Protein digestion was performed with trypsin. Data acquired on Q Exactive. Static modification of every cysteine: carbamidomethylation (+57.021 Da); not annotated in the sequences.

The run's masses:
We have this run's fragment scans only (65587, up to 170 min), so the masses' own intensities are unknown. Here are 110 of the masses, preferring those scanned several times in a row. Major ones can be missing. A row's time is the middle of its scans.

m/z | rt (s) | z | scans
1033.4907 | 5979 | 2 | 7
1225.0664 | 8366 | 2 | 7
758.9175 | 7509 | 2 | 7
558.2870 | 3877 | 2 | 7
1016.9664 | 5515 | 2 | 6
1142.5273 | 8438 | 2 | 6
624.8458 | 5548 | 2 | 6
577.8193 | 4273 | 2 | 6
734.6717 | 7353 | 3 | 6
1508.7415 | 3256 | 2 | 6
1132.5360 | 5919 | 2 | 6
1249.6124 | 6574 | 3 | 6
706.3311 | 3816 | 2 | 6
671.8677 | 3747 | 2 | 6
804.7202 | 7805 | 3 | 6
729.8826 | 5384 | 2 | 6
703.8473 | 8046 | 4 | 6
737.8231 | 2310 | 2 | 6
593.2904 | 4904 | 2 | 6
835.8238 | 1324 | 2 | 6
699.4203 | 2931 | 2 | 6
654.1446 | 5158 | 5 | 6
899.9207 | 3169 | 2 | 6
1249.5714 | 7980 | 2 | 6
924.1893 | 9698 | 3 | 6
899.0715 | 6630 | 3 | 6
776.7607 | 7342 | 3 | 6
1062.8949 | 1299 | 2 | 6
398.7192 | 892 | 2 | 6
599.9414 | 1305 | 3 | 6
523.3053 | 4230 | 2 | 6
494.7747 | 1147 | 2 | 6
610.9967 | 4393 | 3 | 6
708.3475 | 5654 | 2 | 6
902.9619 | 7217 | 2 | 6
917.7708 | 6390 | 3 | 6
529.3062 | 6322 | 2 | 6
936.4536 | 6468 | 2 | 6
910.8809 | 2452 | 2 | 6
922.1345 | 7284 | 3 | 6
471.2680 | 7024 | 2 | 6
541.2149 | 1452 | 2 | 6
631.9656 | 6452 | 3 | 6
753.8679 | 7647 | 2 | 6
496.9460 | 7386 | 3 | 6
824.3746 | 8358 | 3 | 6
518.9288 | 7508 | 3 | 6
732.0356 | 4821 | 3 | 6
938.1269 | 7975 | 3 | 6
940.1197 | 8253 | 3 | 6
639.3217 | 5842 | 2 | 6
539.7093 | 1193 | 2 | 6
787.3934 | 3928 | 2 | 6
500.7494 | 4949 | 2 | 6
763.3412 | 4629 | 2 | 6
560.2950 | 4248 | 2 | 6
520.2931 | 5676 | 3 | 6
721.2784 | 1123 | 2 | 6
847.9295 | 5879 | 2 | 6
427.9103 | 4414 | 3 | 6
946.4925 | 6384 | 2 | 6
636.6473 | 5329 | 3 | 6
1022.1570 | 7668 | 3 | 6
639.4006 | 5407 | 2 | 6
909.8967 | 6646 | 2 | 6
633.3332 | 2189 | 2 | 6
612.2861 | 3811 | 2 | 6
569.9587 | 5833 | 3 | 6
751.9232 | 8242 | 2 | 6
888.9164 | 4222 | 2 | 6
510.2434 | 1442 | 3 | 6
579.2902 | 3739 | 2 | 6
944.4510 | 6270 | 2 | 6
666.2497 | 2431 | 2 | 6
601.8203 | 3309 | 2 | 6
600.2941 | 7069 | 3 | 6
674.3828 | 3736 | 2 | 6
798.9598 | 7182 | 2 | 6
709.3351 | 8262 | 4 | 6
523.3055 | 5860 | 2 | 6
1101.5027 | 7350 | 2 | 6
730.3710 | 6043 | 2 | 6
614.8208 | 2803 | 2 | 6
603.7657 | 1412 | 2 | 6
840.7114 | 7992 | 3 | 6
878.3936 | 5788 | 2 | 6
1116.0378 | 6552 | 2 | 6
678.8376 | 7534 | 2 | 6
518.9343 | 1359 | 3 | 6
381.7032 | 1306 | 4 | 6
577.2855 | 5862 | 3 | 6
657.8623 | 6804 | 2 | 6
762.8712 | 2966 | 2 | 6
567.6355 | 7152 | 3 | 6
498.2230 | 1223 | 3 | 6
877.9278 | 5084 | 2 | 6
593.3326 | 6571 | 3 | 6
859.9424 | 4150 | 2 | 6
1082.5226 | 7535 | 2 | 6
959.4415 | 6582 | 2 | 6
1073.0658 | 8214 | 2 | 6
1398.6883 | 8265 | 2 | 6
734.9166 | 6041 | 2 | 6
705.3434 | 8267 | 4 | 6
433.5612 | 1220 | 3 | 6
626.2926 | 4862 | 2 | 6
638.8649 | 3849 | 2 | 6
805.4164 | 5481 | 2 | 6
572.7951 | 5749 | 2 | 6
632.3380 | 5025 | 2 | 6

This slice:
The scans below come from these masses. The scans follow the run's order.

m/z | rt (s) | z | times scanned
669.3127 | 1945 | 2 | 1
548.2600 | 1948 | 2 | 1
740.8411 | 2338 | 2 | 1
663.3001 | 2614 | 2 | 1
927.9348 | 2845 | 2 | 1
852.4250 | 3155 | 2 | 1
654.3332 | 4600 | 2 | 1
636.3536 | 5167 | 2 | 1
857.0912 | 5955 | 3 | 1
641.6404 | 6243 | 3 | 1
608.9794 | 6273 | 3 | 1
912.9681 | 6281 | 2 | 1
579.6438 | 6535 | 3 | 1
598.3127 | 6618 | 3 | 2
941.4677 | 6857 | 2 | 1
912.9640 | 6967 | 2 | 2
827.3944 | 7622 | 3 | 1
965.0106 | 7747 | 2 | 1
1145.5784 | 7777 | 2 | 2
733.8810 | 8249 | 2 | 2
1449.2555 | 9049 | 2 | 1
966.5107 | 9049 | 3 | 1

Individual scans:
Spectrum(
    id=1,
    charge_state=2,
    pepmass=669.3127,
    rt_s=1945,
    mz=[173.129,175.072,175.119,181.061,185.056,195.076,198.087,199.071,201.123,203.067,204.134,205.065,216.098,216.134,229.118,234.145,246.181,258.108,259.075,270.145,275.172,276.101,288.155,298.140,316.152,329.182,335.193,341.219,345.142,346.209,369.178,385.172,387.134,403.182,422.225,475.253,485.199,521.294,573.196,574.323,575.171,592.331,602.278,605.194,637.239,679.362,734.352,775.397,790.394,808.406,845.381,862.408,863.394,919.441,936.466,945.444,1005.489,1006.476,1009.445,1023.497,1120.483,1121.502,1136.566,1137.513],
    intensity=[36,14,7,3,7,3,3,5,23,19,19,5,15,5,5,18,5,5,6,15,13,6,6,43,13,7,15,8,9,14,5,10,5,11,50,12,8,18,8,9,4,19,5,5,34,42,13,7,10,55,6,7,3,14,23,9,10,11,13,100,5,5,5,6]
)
Top hit: SLQM(+15.99)QCVEAAGK
Confidence in the match: 99%
Close rivals: -
Assigned peaks: a2+ (173.13), b2+ (201.12), y2+ (204.13), y3+ (275.17), b3+ (329.18), y4+ (346.21), y5+ (475.25), y6+ (574.32), y7+ (734.35), y8+ (862.41), y9-CH4SO+ (945.44), y9+ (1009.45), y10-NH3+ (1120.48), y10+ (1137.51)

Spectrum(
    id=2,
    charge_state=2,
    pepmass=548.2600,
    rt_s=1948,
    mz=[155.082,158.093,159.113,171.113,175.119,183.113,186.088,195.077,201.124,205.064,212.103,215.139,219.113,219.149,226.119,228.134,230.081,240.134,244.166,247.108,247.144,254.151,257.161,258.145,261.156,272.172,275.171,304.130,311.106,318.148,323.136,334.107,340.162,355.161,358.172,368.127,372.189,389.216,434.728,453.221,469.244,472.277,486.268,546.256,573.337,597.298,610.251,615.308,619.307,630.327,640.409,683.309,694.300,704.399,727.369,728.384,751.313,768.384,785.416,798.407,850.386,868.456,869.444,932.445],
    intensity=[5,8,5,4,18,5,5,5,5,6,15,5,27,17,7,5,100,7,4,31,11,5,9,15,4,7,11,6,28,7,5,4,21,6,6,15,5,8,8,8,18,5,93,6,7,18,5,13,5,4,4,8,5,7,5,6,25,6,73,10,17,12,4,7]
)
Top hit: YM(+15.99)GLEPNQK
Confidence in the match: 99%
Close rivals: -
Assigned peaks: b2-CH4SO+ (247.11), y2-H2O+ (257.16), y2-NH3+ (258.15), y2+ (275.17), b3-CH4SO+ (304.13), b2+ (311.11), internal M(+15.99)GL (318.15), internal PNQ (340.16), b3+ (368.13), y3-NH3+ (372.19), y3+ (389.22), y4-NH3+ (469.24), y4+ (486.27), b5-CH4SO+ (546.26), y5-H2O+ (597.30), b5+ (610.25), y5+ (615.31), y6+ (728.38), y7-NH3+ (768.38), y7+ (785.42), y8-CH4SO+ (868.46), y8+ (932.45)

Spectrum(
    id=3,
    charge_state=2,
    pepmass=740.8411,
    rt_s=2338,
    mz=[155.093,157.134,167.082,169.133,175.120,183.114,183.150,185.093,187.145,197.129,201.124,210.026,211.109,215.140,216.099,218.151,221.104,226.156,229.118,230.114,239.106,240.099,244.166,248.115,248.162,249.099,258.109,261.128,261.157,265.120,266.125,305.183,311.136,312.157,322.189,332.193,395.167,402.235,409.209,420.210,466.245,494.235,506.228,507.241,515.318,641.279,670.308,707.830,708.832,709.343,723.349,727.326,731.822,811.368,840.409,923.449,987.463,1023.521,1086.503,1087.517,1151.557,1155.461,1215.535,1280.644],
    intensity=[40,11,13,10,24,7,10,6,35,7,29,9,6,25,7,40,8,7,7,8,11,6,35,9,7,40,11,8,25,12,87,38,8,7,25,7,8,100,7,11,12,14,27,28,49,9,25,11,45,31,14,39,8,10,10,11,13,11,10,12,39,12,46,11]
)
Top hit: HQEVM(+15.99)LGYSDSAK
Confidence in the match: 99%
Close rivals: -
Assigned peaks: y2-NH3+ (201.12), y2+ (218.15), b2-H2O+ (248.12), b2-NH3+ (249.10), b2+ (266.13), y3+ (305.18), b3+ (395.17), y4+ (420.21), a4+ (466.25), b4+ (494.24), y5+ (507.24), b5+ (641.28), y6+ (670.31), y7+ (727.33), precursor-H2O++ (731.82), b7+ (811.37), y8+ (840.41), y9-CH4SO+ (923.45), y9+ (987.46), y10+ (1086.50), y11-CH4SO+ (1151.56)

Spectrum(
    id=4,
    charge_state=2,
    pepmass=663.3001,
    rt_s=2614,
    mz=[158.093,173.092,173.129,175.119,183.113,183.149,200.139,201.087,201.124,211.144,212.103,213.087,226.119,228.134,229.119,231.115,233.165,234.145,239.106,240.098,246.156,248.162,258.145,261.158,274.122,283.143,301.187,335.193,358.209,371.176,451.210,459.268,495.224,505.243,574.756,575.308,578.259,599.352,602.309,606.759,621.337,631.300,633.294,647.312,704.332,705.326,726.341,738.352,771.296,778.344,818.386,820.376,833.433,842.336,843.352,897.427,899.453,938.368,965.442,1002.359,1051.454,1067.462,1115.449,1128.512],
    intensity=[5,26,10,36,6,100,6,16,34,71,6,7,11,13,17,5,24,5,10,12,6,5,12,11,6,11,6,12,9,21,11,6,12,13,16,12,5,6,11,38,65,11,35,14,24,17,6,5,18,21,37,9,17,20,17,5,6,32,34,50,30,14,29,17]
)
Top hit: LPICAEM(+31.99)CATK
Confidence in the match: 90%
Close rivals: -
Assigned peaks: a2+ (183.15), b2+ (211.14), y2+ (248.16), y3-H2O+ (301.19), internal PIC (371.18), y10++ (606.76), y6+ (771.30), y7+ (842.34), y8+ (1002.36), y9+ (1115.45)

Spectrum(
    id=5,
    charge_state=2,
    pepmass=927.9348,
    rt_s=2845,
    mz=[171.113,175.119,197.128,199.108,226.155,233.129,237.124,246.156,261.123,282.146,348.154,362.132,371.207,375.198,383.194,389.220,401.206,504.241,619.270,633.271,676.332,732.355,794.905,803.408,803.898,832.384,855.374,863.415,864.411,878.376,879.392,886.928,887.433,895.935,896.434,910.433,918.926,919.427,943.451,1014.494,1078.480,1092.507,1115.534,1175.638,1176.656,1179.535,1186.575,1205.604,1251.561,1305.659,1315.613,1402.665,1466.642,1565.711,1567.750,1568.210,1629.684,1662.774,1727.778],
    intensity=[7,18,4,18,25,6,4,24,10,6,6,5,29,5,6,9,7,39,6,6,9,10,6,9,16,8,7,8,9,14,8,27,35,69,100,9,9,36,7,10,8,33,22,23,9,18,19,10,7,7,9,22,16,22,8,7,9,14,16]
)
Top hit: KPYSEATAQM(+15.99)IDEEAR
Confidence in the match: 95%
Close rivals: -
Assigned peaks: y1+ (175.12), b2+ (226.16), y2+ (246.16), internal PYS (348.15), b3-H2O+ (371.21), y3+ (375.20), b3+ (389.22), y4+ (504.24), y5+ (619.27), b6+ (676.33), y6+ (732.36), y15-NH3++ (855.37), y7+ (879.39), precursor-CH4SO++ (895.94), precursor-CH4SO++ 13C (896.43), precursor-H2O++ (918.93), precursor-NH3++ (919.43), y8-CH4SO+ (943.45), y9+ (1078.48), y10-CH4SO+ (1115.53), y10+ (1179.54), y11-CH4SO+ (1186.58), y12-CH4SO+ (1315.61), y13+ (1466.64), y14-CH4SO+ (1565.71)

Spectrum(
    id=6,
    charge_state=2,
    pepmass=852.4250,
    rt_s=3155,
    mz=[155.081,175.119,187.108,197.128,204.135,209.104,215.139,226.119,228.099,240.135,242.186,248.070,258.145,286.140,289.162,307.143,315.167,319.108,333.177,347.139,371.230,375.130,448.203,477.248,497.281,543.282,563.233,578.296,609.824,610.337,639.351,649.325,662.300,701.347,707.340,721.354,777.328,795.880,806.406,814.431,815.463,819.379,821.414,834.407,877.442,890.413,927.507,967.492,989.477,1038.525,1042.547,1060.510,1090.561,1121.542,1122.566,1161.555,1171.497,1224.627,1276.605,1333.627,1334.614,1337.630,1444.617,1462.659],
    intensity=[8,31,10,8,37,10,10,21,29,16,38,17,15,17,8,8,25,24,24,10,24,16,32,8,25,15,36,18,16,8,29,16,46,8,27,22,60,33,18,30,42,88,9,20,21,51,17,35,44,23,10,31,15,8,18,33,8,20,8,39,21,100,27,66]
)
Top hit: no confident match

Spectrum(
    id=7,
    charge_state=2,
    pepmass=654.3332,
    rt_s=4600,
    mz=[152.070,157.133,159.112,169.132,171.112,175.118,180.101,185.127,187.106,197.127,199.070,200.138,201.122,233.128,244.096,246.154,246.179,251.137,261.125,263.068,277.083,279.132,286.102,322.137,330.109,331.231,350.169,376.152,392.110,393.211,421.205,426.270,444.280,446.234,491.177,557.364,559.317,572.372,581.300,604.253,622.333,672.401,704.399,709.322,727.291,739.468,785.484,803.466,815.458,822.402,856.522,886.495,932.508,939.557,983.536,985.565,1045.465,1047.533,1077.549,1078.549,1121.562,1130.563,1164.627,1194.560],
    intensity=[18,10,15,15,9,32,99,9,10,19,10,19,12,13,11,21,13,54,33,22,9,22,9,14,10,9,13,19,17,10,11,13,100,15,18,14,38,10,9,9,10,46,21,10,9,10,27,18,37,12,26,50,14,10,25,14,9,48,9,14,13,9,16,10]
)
Top hit: IM(+15.99)DEVM(+15.99)IPTVK
Confidence in the match: 99%
Close rivals: -
Assigned peaks: b2-CH4SO+ (197.13), a2+ (233.13), y2+ (246.18), b2+ (261.13), b3+ (376.15), internal M(+15.99)DE (392.11), y4-H2O+ (426.27), y4+ (444.28), internal M(+15.99)DEV (491.18), y5+ (557.36), precursor-CH4SO++ (622.33), y6+ (704.40), y7-CH4SO+ (739.47), y7+ (803.47), y8+ (932.51), y9-CH4SO+ (983.54), y9+ (1047.53), y10-CH4SO+ (1130.56), y10+ (1194.56)

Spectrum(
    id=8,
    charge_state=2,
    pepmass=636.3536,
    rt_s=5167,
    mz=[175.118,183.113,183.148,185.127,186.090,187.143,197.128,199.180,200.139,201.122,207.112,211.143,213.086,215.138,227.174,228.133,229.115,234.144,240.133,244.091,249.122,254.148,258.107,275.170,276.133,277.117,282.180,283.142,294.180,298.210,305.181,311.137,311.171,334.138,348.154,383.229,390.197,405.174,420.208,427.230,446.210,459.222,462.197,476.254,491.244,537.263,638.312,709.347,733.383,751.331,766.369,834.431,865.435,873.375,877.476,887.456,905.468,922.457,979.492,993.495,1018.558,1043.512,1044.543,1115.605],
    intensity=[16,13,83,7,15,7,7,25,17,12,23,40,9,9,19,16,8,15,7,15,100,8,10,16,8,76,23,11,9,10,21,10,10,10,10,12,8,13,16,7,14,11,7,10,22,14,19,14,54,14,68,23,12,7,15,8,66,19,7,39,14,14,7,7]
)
Top hit: GVPIATPVFDGAK
Confidence in the match: 99%
Close rivals: -
Assigned peaks: y2-H2O+ (200.14), y2-NH3+ (201.12), b3+ (254.15), y3+ (275.17), y4+ (390.20), y5+ (537.26), y7+ (733.38), y8+ (834.43), y9-H2O+ (887.46), y9+ (905.47), y10+ (1018.56), y11+ (1115.61)

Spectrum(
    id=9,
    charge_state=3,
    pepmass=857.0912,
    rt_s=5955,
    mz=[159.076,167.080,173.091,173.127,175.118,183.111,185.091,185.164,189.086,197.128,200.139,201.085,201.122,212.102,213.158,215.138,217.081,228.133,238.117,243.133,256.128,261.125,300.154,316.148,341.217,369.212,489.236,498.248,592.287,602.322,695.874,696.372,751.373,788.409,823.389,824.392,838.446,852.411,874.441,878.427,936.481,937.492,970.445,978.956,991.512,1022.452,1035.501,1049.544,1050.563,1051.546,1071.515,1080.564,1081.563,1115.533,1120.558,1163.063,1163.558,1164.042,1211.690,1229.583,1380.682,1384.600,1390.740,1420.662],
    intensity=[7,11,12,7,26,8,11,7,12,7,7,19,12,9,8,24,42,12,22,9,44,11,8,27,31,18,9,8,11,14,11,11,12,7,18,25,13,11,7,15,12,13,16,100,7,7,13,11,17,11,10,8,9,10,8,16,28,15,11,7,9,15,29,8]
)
Top hit: SEVFSTAVDNQPNVEIHVLQGER with an M+1 precursor
Confidence in the match: 50%
Close rivals: SEVFSTAVDN(+0.98)QPNVEIHVLQGER (20%); SEVFSTAVDNQ(+0.98)PNVEIHVLQGER (5%)
Assigned peaks for the first candidate: y1+ (175.12), a2+ (189.09), b2+ (217.08), b3+ (316.15), internal VLQ (341.22), y4+ (489.24), y5+ (602.32), y12++ (695.87), y12++ 13C (696.37), y7+ (838.45), y15++ (874.44), y9+ (1080.56), y9+ 13C (1081.56), y12+ (1390.74)

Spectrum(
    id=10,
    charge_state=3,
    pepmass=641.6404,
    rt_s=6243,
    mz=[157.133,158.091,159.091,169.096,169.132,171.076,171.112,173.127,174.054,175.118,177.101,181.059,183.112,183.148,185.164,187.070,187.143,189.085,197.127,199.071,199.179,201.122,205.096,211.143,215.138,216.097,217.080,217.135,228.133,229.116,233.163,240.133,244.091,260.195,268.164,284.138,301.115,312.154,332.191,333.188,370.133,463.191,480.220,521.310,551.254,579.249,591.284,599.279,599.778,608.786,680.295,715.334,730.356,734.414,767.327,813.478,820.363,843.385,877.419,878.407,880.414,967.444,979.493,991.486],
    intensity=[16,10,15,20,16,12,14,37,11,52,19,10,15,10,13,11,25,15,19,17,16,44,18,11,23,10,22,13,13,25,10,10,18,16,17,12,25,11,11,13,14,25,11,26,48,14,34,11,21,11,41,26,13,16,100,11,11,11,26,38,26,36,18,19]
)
Top hit: VENSLNEGLSLSEAW(+31.99)SR
Confidence in the match: 90%
Close rivals: -
Assigned peaks: y1-NH3+ (158.09), imm W (159.09), y1+ (175.12), a2+ (201.12), b2+ (229.12), internal NEG (301.12), y3-NH3+ (463.19), y3+ (480.22), y4+ (551.25), y5+ (680.30), y6+ (767.33), b8+ (843.39), y7+ (880.41), y8+ (967.44)

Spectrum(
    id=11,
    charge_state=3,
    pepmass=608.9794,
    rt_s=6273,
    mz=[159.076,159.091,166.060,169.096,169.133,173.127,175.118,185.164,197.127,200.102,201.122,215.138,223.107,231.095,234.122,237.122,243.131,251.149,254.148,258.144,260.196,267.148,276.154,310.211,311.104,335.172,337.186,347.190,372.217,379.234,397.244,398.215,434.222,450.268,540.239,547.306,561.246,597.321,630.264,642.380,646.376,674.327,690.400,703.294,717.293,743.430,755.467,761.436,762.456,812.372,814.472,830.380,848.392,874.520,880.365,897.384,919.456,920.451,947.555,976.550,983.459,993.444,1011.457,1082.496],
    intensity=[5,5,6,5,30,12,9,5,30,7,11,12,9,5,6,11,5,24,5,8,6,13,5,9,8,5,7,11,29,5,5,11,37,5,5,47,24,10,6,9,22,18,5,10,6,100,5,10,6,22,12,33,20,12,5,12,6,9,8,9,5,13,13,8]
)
Top hit: IHFM(+31.99)LSSYAPVISAEK
Confidence in the match: 90%
Close rivals: -
Assigned peaks: internal SA (159.08), internal AP (169.10), internal PV-CO (169.13), internal LS-CO (173.13), internal PV (197.13), internal LS (201.12), b2+ (251.15), y2-H2O+ (258.14), y2+ (276.15), internal PVI (310.21), internal FM(+31.99) (311.10), y3+ (347.19), y7++ (372.22), internal PVIS (397.24), b3+ (398.22), y4+ (434.22), y5+ (547.31), b4+ (561.25), internal PVISAE (597.32), y6+ (646.38), b5+ (674.33), y7+ (743.43), y8+ (814.47), b7-H2O+ (830.38), b7+ (848.39), a8+ (983.46), b8-H2O+ (993.44), b8+ (1011.46), b9+ (1082.50)

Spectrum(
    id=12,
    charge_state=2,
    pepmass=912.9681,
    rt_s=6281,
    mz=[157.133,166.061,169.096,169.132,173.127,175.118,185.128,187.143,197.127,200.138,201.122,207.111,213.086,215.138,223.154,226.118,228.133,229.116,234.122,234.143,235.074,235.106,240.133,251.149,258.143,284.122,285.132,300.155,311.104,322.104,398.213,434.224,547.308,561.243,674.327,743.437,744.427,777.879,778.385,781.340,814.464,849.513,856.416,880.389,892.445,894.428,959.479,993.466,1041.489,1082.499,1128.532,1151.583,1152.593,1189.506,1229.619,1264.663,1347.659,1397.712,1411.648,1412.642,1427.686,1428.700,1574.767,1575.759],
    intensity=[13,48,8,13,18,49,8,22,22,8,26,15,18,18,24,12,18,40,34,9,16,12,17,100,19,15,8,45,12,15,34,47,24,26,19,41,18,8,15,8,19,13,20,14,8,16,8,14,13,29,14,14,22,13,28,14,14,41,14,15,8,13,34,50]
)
The same neutral mass as scan 11, at another charge and at about the same time. Recurring here: that scan's b3+, b4+, b5+, b9+, y4+, y5+, y7+ and y8+.
Top hit: IHFM(+31.99)LSSYAPVISAEK
Confidence in the match: 90%
Close rivals: -
Assigned peaks: a2+ (223.15), b2+ (251.15), y2-H2O+ (258.14), b3+ (398.21), y4+ (434.22), y5+ (547.31), b4+ (561.24), b5+ (674.33), y7+ (743.44), y8+ (814.46), y15++ (856.42), b8-H2O+ (993.47), b9+ (1082.50), y11+ (1151.58), y12+ (1264.66), y13+ (1427.69), y14+ (1574.77), y14+ 13C (1575.76)

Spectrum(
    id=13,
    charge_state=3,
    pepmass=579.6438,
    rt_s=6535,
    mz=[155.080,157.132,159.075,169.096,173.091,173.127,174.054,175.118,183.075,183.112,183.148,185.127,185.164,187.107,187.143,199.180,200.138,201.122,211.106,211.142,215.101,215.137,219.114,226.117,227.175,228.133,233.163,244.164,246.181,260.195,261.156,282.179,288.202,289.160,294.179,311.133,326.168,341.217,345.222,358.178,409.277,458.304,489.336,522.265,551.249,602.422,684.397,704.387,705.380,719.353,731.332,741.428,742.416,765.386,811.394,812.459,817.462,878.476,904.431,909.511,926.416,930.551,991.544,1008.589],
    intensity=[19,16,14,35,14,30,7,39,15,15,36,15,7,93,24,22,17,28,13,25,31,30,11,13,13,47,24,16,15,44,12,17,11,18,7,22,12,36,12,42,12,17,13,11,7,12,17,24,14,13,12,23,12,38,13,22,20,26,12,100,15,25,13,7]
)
Top hit: DTGNPIMVPAGPELLGR
Confidence in the match: 90%
Close rivals: -
Assigned peaks: y1+ (175.12), y5++ (294.18), y3+ (345.22), y4+ (458.30), y6+ (684.40), y7+ (741.43), y8+ (812.46), y9+ (909.51), y10-NH3+ (991.54), y10+ (1008.59)

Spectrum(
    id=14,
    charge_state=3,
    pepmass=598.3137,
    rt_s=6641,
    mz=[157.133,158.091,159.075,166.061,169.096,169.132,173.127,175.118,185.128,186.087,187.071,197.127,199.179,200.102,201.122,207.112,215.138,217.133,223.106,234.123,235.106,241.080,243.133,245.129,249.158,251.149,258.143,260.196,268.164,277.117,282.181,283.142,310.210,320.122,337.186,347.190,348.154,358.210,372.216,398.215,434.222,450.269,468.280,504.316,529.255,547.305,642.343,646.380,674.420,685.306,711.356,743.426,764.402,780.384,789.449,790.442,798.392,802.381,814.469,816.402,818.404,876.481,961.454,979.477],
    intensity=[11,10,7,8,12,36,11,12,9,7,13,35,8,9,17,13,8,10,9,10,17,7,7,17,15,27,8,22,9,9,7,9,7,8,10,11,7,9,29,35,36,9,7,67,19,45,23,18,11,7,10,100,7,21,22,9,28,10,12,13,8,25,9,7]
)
Relative to scan 11, the neutral mass is about 32.00 Da lighter. Shared peaks include scan 11's b3+, y3+, y4+, y5+, y6+, y7+, y7++ and y8+. Shifted by that mass: scan 11's b4+ to 529.26, b5+ to 642.34, b7+ to 816.40.
Top hit: IHFMLSSYAPVISAEK
Confidence in the match: 99%
Close rivals: -
Assigned peaks: internal SA (159.08), internal AP (169.10), internal PV-CO (169.13), internal LS-CO (173.13), internal PV (197.13), internal LS (201.12), internal YA-CO (207.11), internal YA (235.11), internal ML (245.13), b2+ (251.15), y2-H2O+ (258.14), internal APV (268.16), internal PVI (310.21), y3+ (347.19), y7++ (372.22), b3+ (398.22), y4+ (434.22), internal PVISA (468.28), b4+ (529.26), y5+ (547.31), b5+ (642.34), y6+ (646.38), b6-H2O+ (711.36), y7+ (743.43), b7-H2O+ (798.39), y8+ (814.47), b7+ (816.40), b8-H2O+ (961.45)

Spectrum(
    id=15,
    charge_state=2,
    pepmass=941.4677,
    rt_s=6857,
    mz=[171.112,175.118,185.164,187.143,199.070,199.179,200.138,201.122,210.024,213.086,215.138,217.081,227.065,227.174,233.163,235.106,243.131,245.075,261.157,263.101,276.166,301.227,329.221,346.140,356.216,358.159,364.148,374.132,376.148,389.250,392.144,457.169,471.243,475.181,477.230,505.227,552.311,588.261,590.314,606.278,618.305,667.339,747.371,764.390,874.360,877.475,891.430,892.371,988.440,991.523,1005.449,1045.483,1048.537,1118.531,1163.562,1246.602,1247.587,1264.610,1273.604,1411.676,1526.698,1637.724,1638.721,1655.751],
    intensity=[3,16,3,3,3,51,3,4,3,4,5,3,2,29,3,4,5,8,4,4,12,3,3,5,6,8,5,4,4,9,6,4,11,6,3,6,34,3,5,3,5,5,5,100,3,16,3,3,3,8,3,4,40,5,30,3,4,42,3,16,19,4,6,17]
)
Top hit: no peptide assigned

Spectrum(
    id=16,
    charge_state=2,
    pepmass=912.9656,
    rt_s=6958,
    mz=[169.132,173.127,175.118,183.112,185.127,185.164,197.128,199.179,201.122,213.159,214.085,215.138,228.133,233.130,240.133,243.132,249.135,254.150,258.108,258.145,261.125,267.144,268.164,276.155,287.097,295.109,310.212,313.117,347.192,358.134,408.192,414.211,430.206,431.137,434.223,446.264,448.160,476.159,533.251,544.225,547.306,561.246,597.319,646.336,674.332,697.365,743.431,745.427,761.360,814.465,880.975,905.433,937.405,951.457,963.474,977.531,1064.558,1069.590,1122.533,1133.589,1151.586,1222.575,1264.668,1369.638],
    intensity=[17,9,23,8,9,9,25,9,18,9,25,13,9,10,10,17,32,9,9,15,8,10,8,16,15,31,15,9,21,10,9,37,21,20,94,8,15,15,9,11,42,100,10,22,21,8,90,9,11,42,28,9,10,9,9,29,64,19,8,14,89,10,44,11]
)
Compared with scan 14, this peptide measures about 32.00 Da heavier. Shared peaks include scan 14's y3+, y4+, y5+, y7+ and y8+. Moved by the same mass: scan 14's b4+ to 561.25, b5+ to 674.33.
Top hit: IH(+15.99)FM(+15.99)LSSYAPVISAEK
Confidence in the match: 75%
Close rivals: -
Assigned peaks: internal PV-CO (169.13), internal LS-CO (173.13), internal LS-H2O (183.11), internal VI-CO (185.16), internal PV (197.13), internal LS (201.12), internal VI (213.16), internal M(+15.99)L-CO (233.13), b2-H2O+ (249.14), y2-H2O+ (258.15), internal M(+15.99)L (261.13), b2+ (267.14), internal APV (268.16), y2+ (276.16), internal FM(+15.99) (295.11), internal PVI (310.21), y3+ (347.19), internal FM(+15.99)L (408.19), b3+ (414.21), y4+ (434.22), internal H(+15.99)FM(+15.99) (448.16), a4+ (533.25), y5+ (547.31), b4+ (561.25), internal PVISAE (597.32), a5+ (646.34), b5+ (674.33), b6-CH4SO+ (697.37), y7+ (743.43), b6+ (761.36), y8+ (814.47), y9+ (977.53), y10+ (1064.56), y11-H2O+ (1133.59), y11+ (1151.59), y12+ (1264.67)

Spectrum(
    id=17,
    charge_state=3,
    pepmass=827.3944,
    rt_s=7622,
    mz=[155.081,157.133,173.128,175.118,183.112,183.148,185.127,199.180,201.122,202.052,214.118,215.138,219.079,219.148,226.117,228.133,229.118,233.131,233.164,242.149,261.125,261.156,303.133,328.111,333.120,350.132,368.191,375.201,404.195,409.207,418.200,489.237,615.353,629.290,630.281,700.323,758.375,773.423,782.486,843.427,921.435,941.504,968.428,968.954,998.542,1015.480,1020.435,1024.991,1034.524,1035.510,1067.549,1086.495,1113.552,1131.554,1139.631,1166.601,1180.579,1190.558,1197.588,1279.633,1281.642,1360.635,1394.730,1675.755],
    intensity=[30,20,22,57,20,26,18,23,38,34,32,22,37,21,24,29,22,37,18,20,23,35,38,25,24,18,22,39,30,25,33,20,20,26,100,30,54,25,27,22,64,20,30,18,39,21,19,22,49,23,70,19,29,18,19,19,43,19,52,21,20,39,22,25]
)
Top hit: AM(+15.99)GGVLFIDEAYYLYKPDNER
Confidence in the match: 99%
Close rivals: -
Assigned peaks: b2-CH4SO+ (155.08), y1+ (175.12), internal GGV (214.12), b2+ (219.08), b4+ (333.12), b5-CH4SO+ (368.19), y3+ (418.20), y5+ (630.28), y6+ (758.38), y7+ (921.44), y16++ (1024.99), y8+ (1034.52), y19++ (1131.55), y9+ (1197.59), y10+ (1360.64), y13+ (1675.76)

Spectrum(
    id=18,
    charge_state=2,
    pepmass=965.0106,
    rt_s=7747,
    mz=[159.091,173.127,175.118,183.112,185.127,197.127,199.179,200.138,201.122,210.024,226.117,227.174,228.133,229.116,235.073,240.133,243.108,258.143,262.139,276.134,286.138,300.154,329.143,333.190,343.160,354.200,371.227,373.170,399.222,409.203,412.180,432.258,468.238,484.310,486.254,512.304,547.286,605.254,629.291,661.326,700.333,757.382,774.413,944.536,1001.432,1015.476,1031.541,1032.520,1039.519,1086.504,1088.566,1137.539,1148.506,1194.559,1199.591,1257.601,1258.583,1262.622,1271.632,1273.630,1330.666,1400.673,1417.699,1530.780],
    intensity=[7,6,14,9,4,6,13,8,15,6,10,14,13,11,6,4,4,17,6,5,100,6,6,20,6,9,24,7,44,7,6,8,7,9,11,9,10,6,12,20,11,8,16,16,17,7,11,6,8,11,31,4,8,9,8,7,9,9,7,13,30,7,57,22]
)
Top hit: no peptide assigned

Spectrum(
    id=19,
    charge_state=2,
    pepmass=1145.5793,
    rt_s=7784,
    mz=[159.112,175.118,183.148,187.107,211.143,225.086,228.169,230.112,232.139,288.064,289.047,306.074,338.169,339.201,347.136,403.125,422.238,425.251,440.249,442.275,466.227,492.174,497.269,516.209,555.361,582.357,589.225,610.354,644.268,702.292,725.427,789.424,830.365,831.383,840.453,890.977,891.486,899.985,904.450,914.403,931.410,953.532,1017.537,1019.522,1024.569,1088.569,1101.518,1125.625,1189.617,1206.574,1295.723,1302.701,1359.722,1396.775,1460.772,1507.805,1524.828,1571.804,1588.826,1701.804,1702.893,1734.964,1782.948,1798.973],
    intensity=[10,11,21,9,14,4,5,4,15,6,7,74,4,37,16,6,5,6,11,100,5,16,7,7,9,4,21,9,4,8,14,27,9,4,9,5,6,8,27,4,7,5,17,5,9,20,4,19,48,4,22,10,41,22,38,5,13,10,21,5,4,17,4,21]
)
Top hit: no reliable match

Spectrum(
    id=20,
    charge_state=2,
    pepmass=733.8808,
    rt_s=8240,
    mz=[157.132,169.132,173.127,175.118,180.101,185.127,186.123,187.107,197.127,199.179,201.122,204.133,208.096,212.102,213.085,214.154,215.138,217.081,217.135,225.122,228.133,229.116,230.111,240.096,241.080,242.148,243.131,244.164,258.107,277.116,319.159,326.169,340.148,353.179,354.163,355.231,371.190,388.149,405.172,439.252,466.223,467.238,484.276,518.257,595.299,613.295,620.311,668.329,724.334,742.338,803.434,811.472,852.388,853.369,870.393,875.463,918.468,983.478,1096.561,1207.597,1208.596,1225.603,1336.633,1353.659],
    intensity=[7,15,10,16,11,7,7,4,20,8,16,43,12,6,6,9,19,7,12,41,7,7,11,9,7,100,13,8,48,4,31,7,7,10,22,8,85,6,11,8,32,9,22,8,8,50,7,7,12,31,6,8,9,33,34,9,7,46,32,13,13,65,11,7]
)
Top hit: IQELLQEFFDGK
Confidence in the match: 99%
Close rivals: -
Assigned peaks: y2-H2O+ (186.12), y2-NH3+ (187.11), y2+ (204.13), a2+ (214.15), internal EL-CO (215.14), b2-NH3+ (225.12), internal QE-CO (230.11), internal QE-H2O (240.10), b2+ (242.15), internal EL (243.13), internal QE (258.11), internal EF (277.12), y3+ (319.16), b3-H2O+ (353.18), b3-NH3+ (354.16), internal LLQ (355.23), b3+ (371.19), internal QEF (405.17), y4+ (466.22), b4+ (484.28), internal LQEF (518.26), y5+ (613.30), y11-H2O++ (668.33), y6+ (742.34), y7-H2O+ (852.39), y7-NH3+ (853.37), y7+ (870.39), y8+ (983.48), y9+ (1096.56), y10-H2O+ (1207.60), y10-H2O+ 13C (1208.60), y10+ (1225.60), y11-NH3+ (1336.63), y11+ (1353.66)

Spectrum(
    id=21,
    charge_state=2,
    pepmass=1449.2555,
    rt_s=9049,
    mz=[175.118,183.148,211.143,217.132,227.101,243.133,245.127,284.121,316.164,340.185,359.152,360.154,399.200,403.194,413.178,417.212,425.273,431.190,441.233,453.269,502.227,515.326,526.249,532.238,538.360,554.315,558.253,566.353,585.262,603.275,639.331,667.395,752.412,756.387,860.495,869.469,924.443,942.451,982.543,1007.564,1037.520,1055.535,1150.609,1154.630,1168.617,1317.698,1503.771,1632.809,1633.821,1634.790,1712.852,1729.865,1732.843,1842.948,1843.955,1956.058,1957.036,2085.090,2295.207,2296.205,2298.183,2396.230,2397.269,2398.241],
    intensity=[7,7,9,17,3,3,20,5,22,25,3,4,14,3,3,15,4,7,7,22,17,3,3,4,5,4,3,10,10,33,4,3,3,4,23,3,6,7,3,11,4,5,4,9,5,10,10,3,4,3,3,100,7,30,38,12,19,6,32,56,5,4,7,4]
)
Top hit: ADPFATPLEILPEWYFFPTFNLLR
Confidence in the match: 99%
Close rivals: -
Assigned peaks: y1+ (175.12), internal PL-CO (183.15), internal PL (211.14), internal PF-CO (217.13), internal PE (227.10), internal LE (243.13), internal PF (245.13), b3+ (284.12), internal PFA (316.16), internal PLE (340.19), internal DPF (360.15), a4+ (403.19), b4-H2O+ (413.18), internal PFAT (417.21), b4+ (431.19), internal TPLE (441.23), internal PLEI (453.27), b5+ (502.23), y4+ (515.33), internal PLEIL (566.35), b6-H2O+ (585.26), b6+ (603.28), y7+ (860.50), b9-H2O+ (924.44), b9+ (942.45), y8+ (1007.56), b10-H2O+ (1037.52), b10+ (1055.54), b11-H2O+ (1150.61), y9+ (1154.63), b11+ (1168.62), y10+ (1317.70), y11+ (1503.77), y12+ (1632.81), y12+ 13C (1633.82), y13-NH3+ (1712.85), y13+ (1729.87), y14+ (1842.95), y14+ 13C (1843.96), y16+ (2085.09), y18+ (2295.21), y18+ 13C (2296.21)

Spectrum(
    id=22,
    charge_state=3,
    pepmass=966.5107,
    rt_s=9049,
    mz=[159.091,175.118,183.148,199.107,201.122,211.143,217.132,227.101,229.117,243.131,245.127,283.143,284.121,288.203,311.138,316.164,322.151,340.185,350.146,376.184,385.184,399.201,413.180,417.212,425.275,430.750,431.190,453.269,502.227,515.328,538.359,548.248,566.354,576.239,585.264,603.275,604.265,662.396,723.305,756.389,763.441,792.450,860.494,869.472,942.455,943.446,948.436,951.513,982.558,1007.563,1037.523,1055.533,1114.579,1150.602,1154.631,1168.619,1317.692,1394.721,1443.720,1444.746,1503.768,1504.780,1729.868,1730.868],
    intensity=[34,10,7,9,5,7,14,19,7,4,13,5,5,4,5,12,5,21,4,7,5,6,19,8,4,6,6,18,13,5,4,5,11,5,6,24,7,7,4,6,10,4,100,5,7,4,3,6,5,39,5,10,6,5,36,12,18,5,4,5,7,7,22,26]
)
Same neutral mass as scan 21, at another charge and at about the same time. Shared peaks include that scan's y1+, y4+, y7+, y8+, y9+, y10+, y11+ and y13+.
Top hit: ADPFATPLEILPEWYFFPTFNLLR
Confidence in the match: 99%
Close rivals: -
Assigned peaks: imm W (159.09), y1+ (175.12), internal PL-CO (183.15), internal TP (199.11), internal PL (211.14), internal PF-CO (217.13), internal PE (227.10), internal LE (243.13), internal PF (245.13), internal YF-CO (283.14), b3+ (284.12), y2+ (288.20), internal YF (311.14), internal PFA (316.16), internal WY-CO (322.15), internal PLE (340.19), internal WY (350.15), b4-H2O+ (413.18), internal PFAT (417.21), y7++ (430.75), b4+ (431.19), internal PLEI (453.27), b5+ (502.23), y4+ (515.33), internal PLEIL (566.35), internal PEWY (576.24), b6-H2O+ (585.26), b6+ (603.28), y5+ (662.40), internal PEWYF (723.31), y6+ (763.44), y7+ (860.49), b9+ (942.46), y8+ (1007.56), b10-H2O+ (1037.52), b10+ (1055.53), b11-H2O+ (1150.60), y9+ (1154.63), b11+ (1168.62), y10+ (1317.69), b13+ (1394.72), y11+ (1503.77), y11+ 13C (1504.78), y13+ (1729.87), y13+ 13C (1730.87)

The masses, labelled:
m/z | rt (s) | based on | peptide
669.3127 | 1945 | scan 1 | SLQM(+15.99)QCVEAAGK
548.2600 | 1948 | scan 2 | YM(+15.99)GLEPNQK
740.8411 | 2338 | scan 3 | HQEVM(+15.99)LGYSDSAK
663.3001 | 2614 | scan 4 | LPICAEM(+31.99)CATK
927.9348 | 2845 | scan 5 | KPYSEATAQM(+15.99)IDEEAR
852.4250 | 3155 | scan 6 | unlabelled
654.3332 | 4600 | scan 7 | IM(+15.99)DEVM(+15.99)IPTVK
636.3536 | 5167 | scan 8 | GVPIATPVFDGAK
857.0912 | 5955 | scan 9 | SEVFSTAVDNQPNVEIHVLQGER with an M+1 precursor (uncertain)
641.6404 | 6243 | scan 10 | VENSLNEGLSLSEAW(+31.99)SR
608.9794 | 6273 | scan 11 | IHFM(+31.99)LSSYAPVISAEK
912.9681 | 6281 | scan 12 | IHFM(+31.99)LSSYAPVISAEK
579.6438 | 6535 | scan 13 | DTGNPIMVPAGPELLGR
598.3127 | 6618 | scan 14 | IHFMLSSYAPVISAEK
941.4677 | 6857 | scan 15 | unlabelled
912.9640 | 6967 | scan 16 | IH(+15.99)FM(+15.99)LSSYAPVISAEK (uncertain)
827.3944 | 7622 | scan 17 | AM(+15.99)GGVLFIDEAYYLYKPDNER
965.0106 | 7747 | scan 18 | unlabelled
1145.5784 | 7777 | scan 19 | unlabelled
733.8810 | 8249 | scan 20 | IQELLQEFFDGK
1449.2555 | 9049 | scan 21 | ADPFATPLEILPEWYFFPTFNLLR
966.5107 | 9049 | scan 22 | ADPFATPLEILPEWYFFPTFNLLR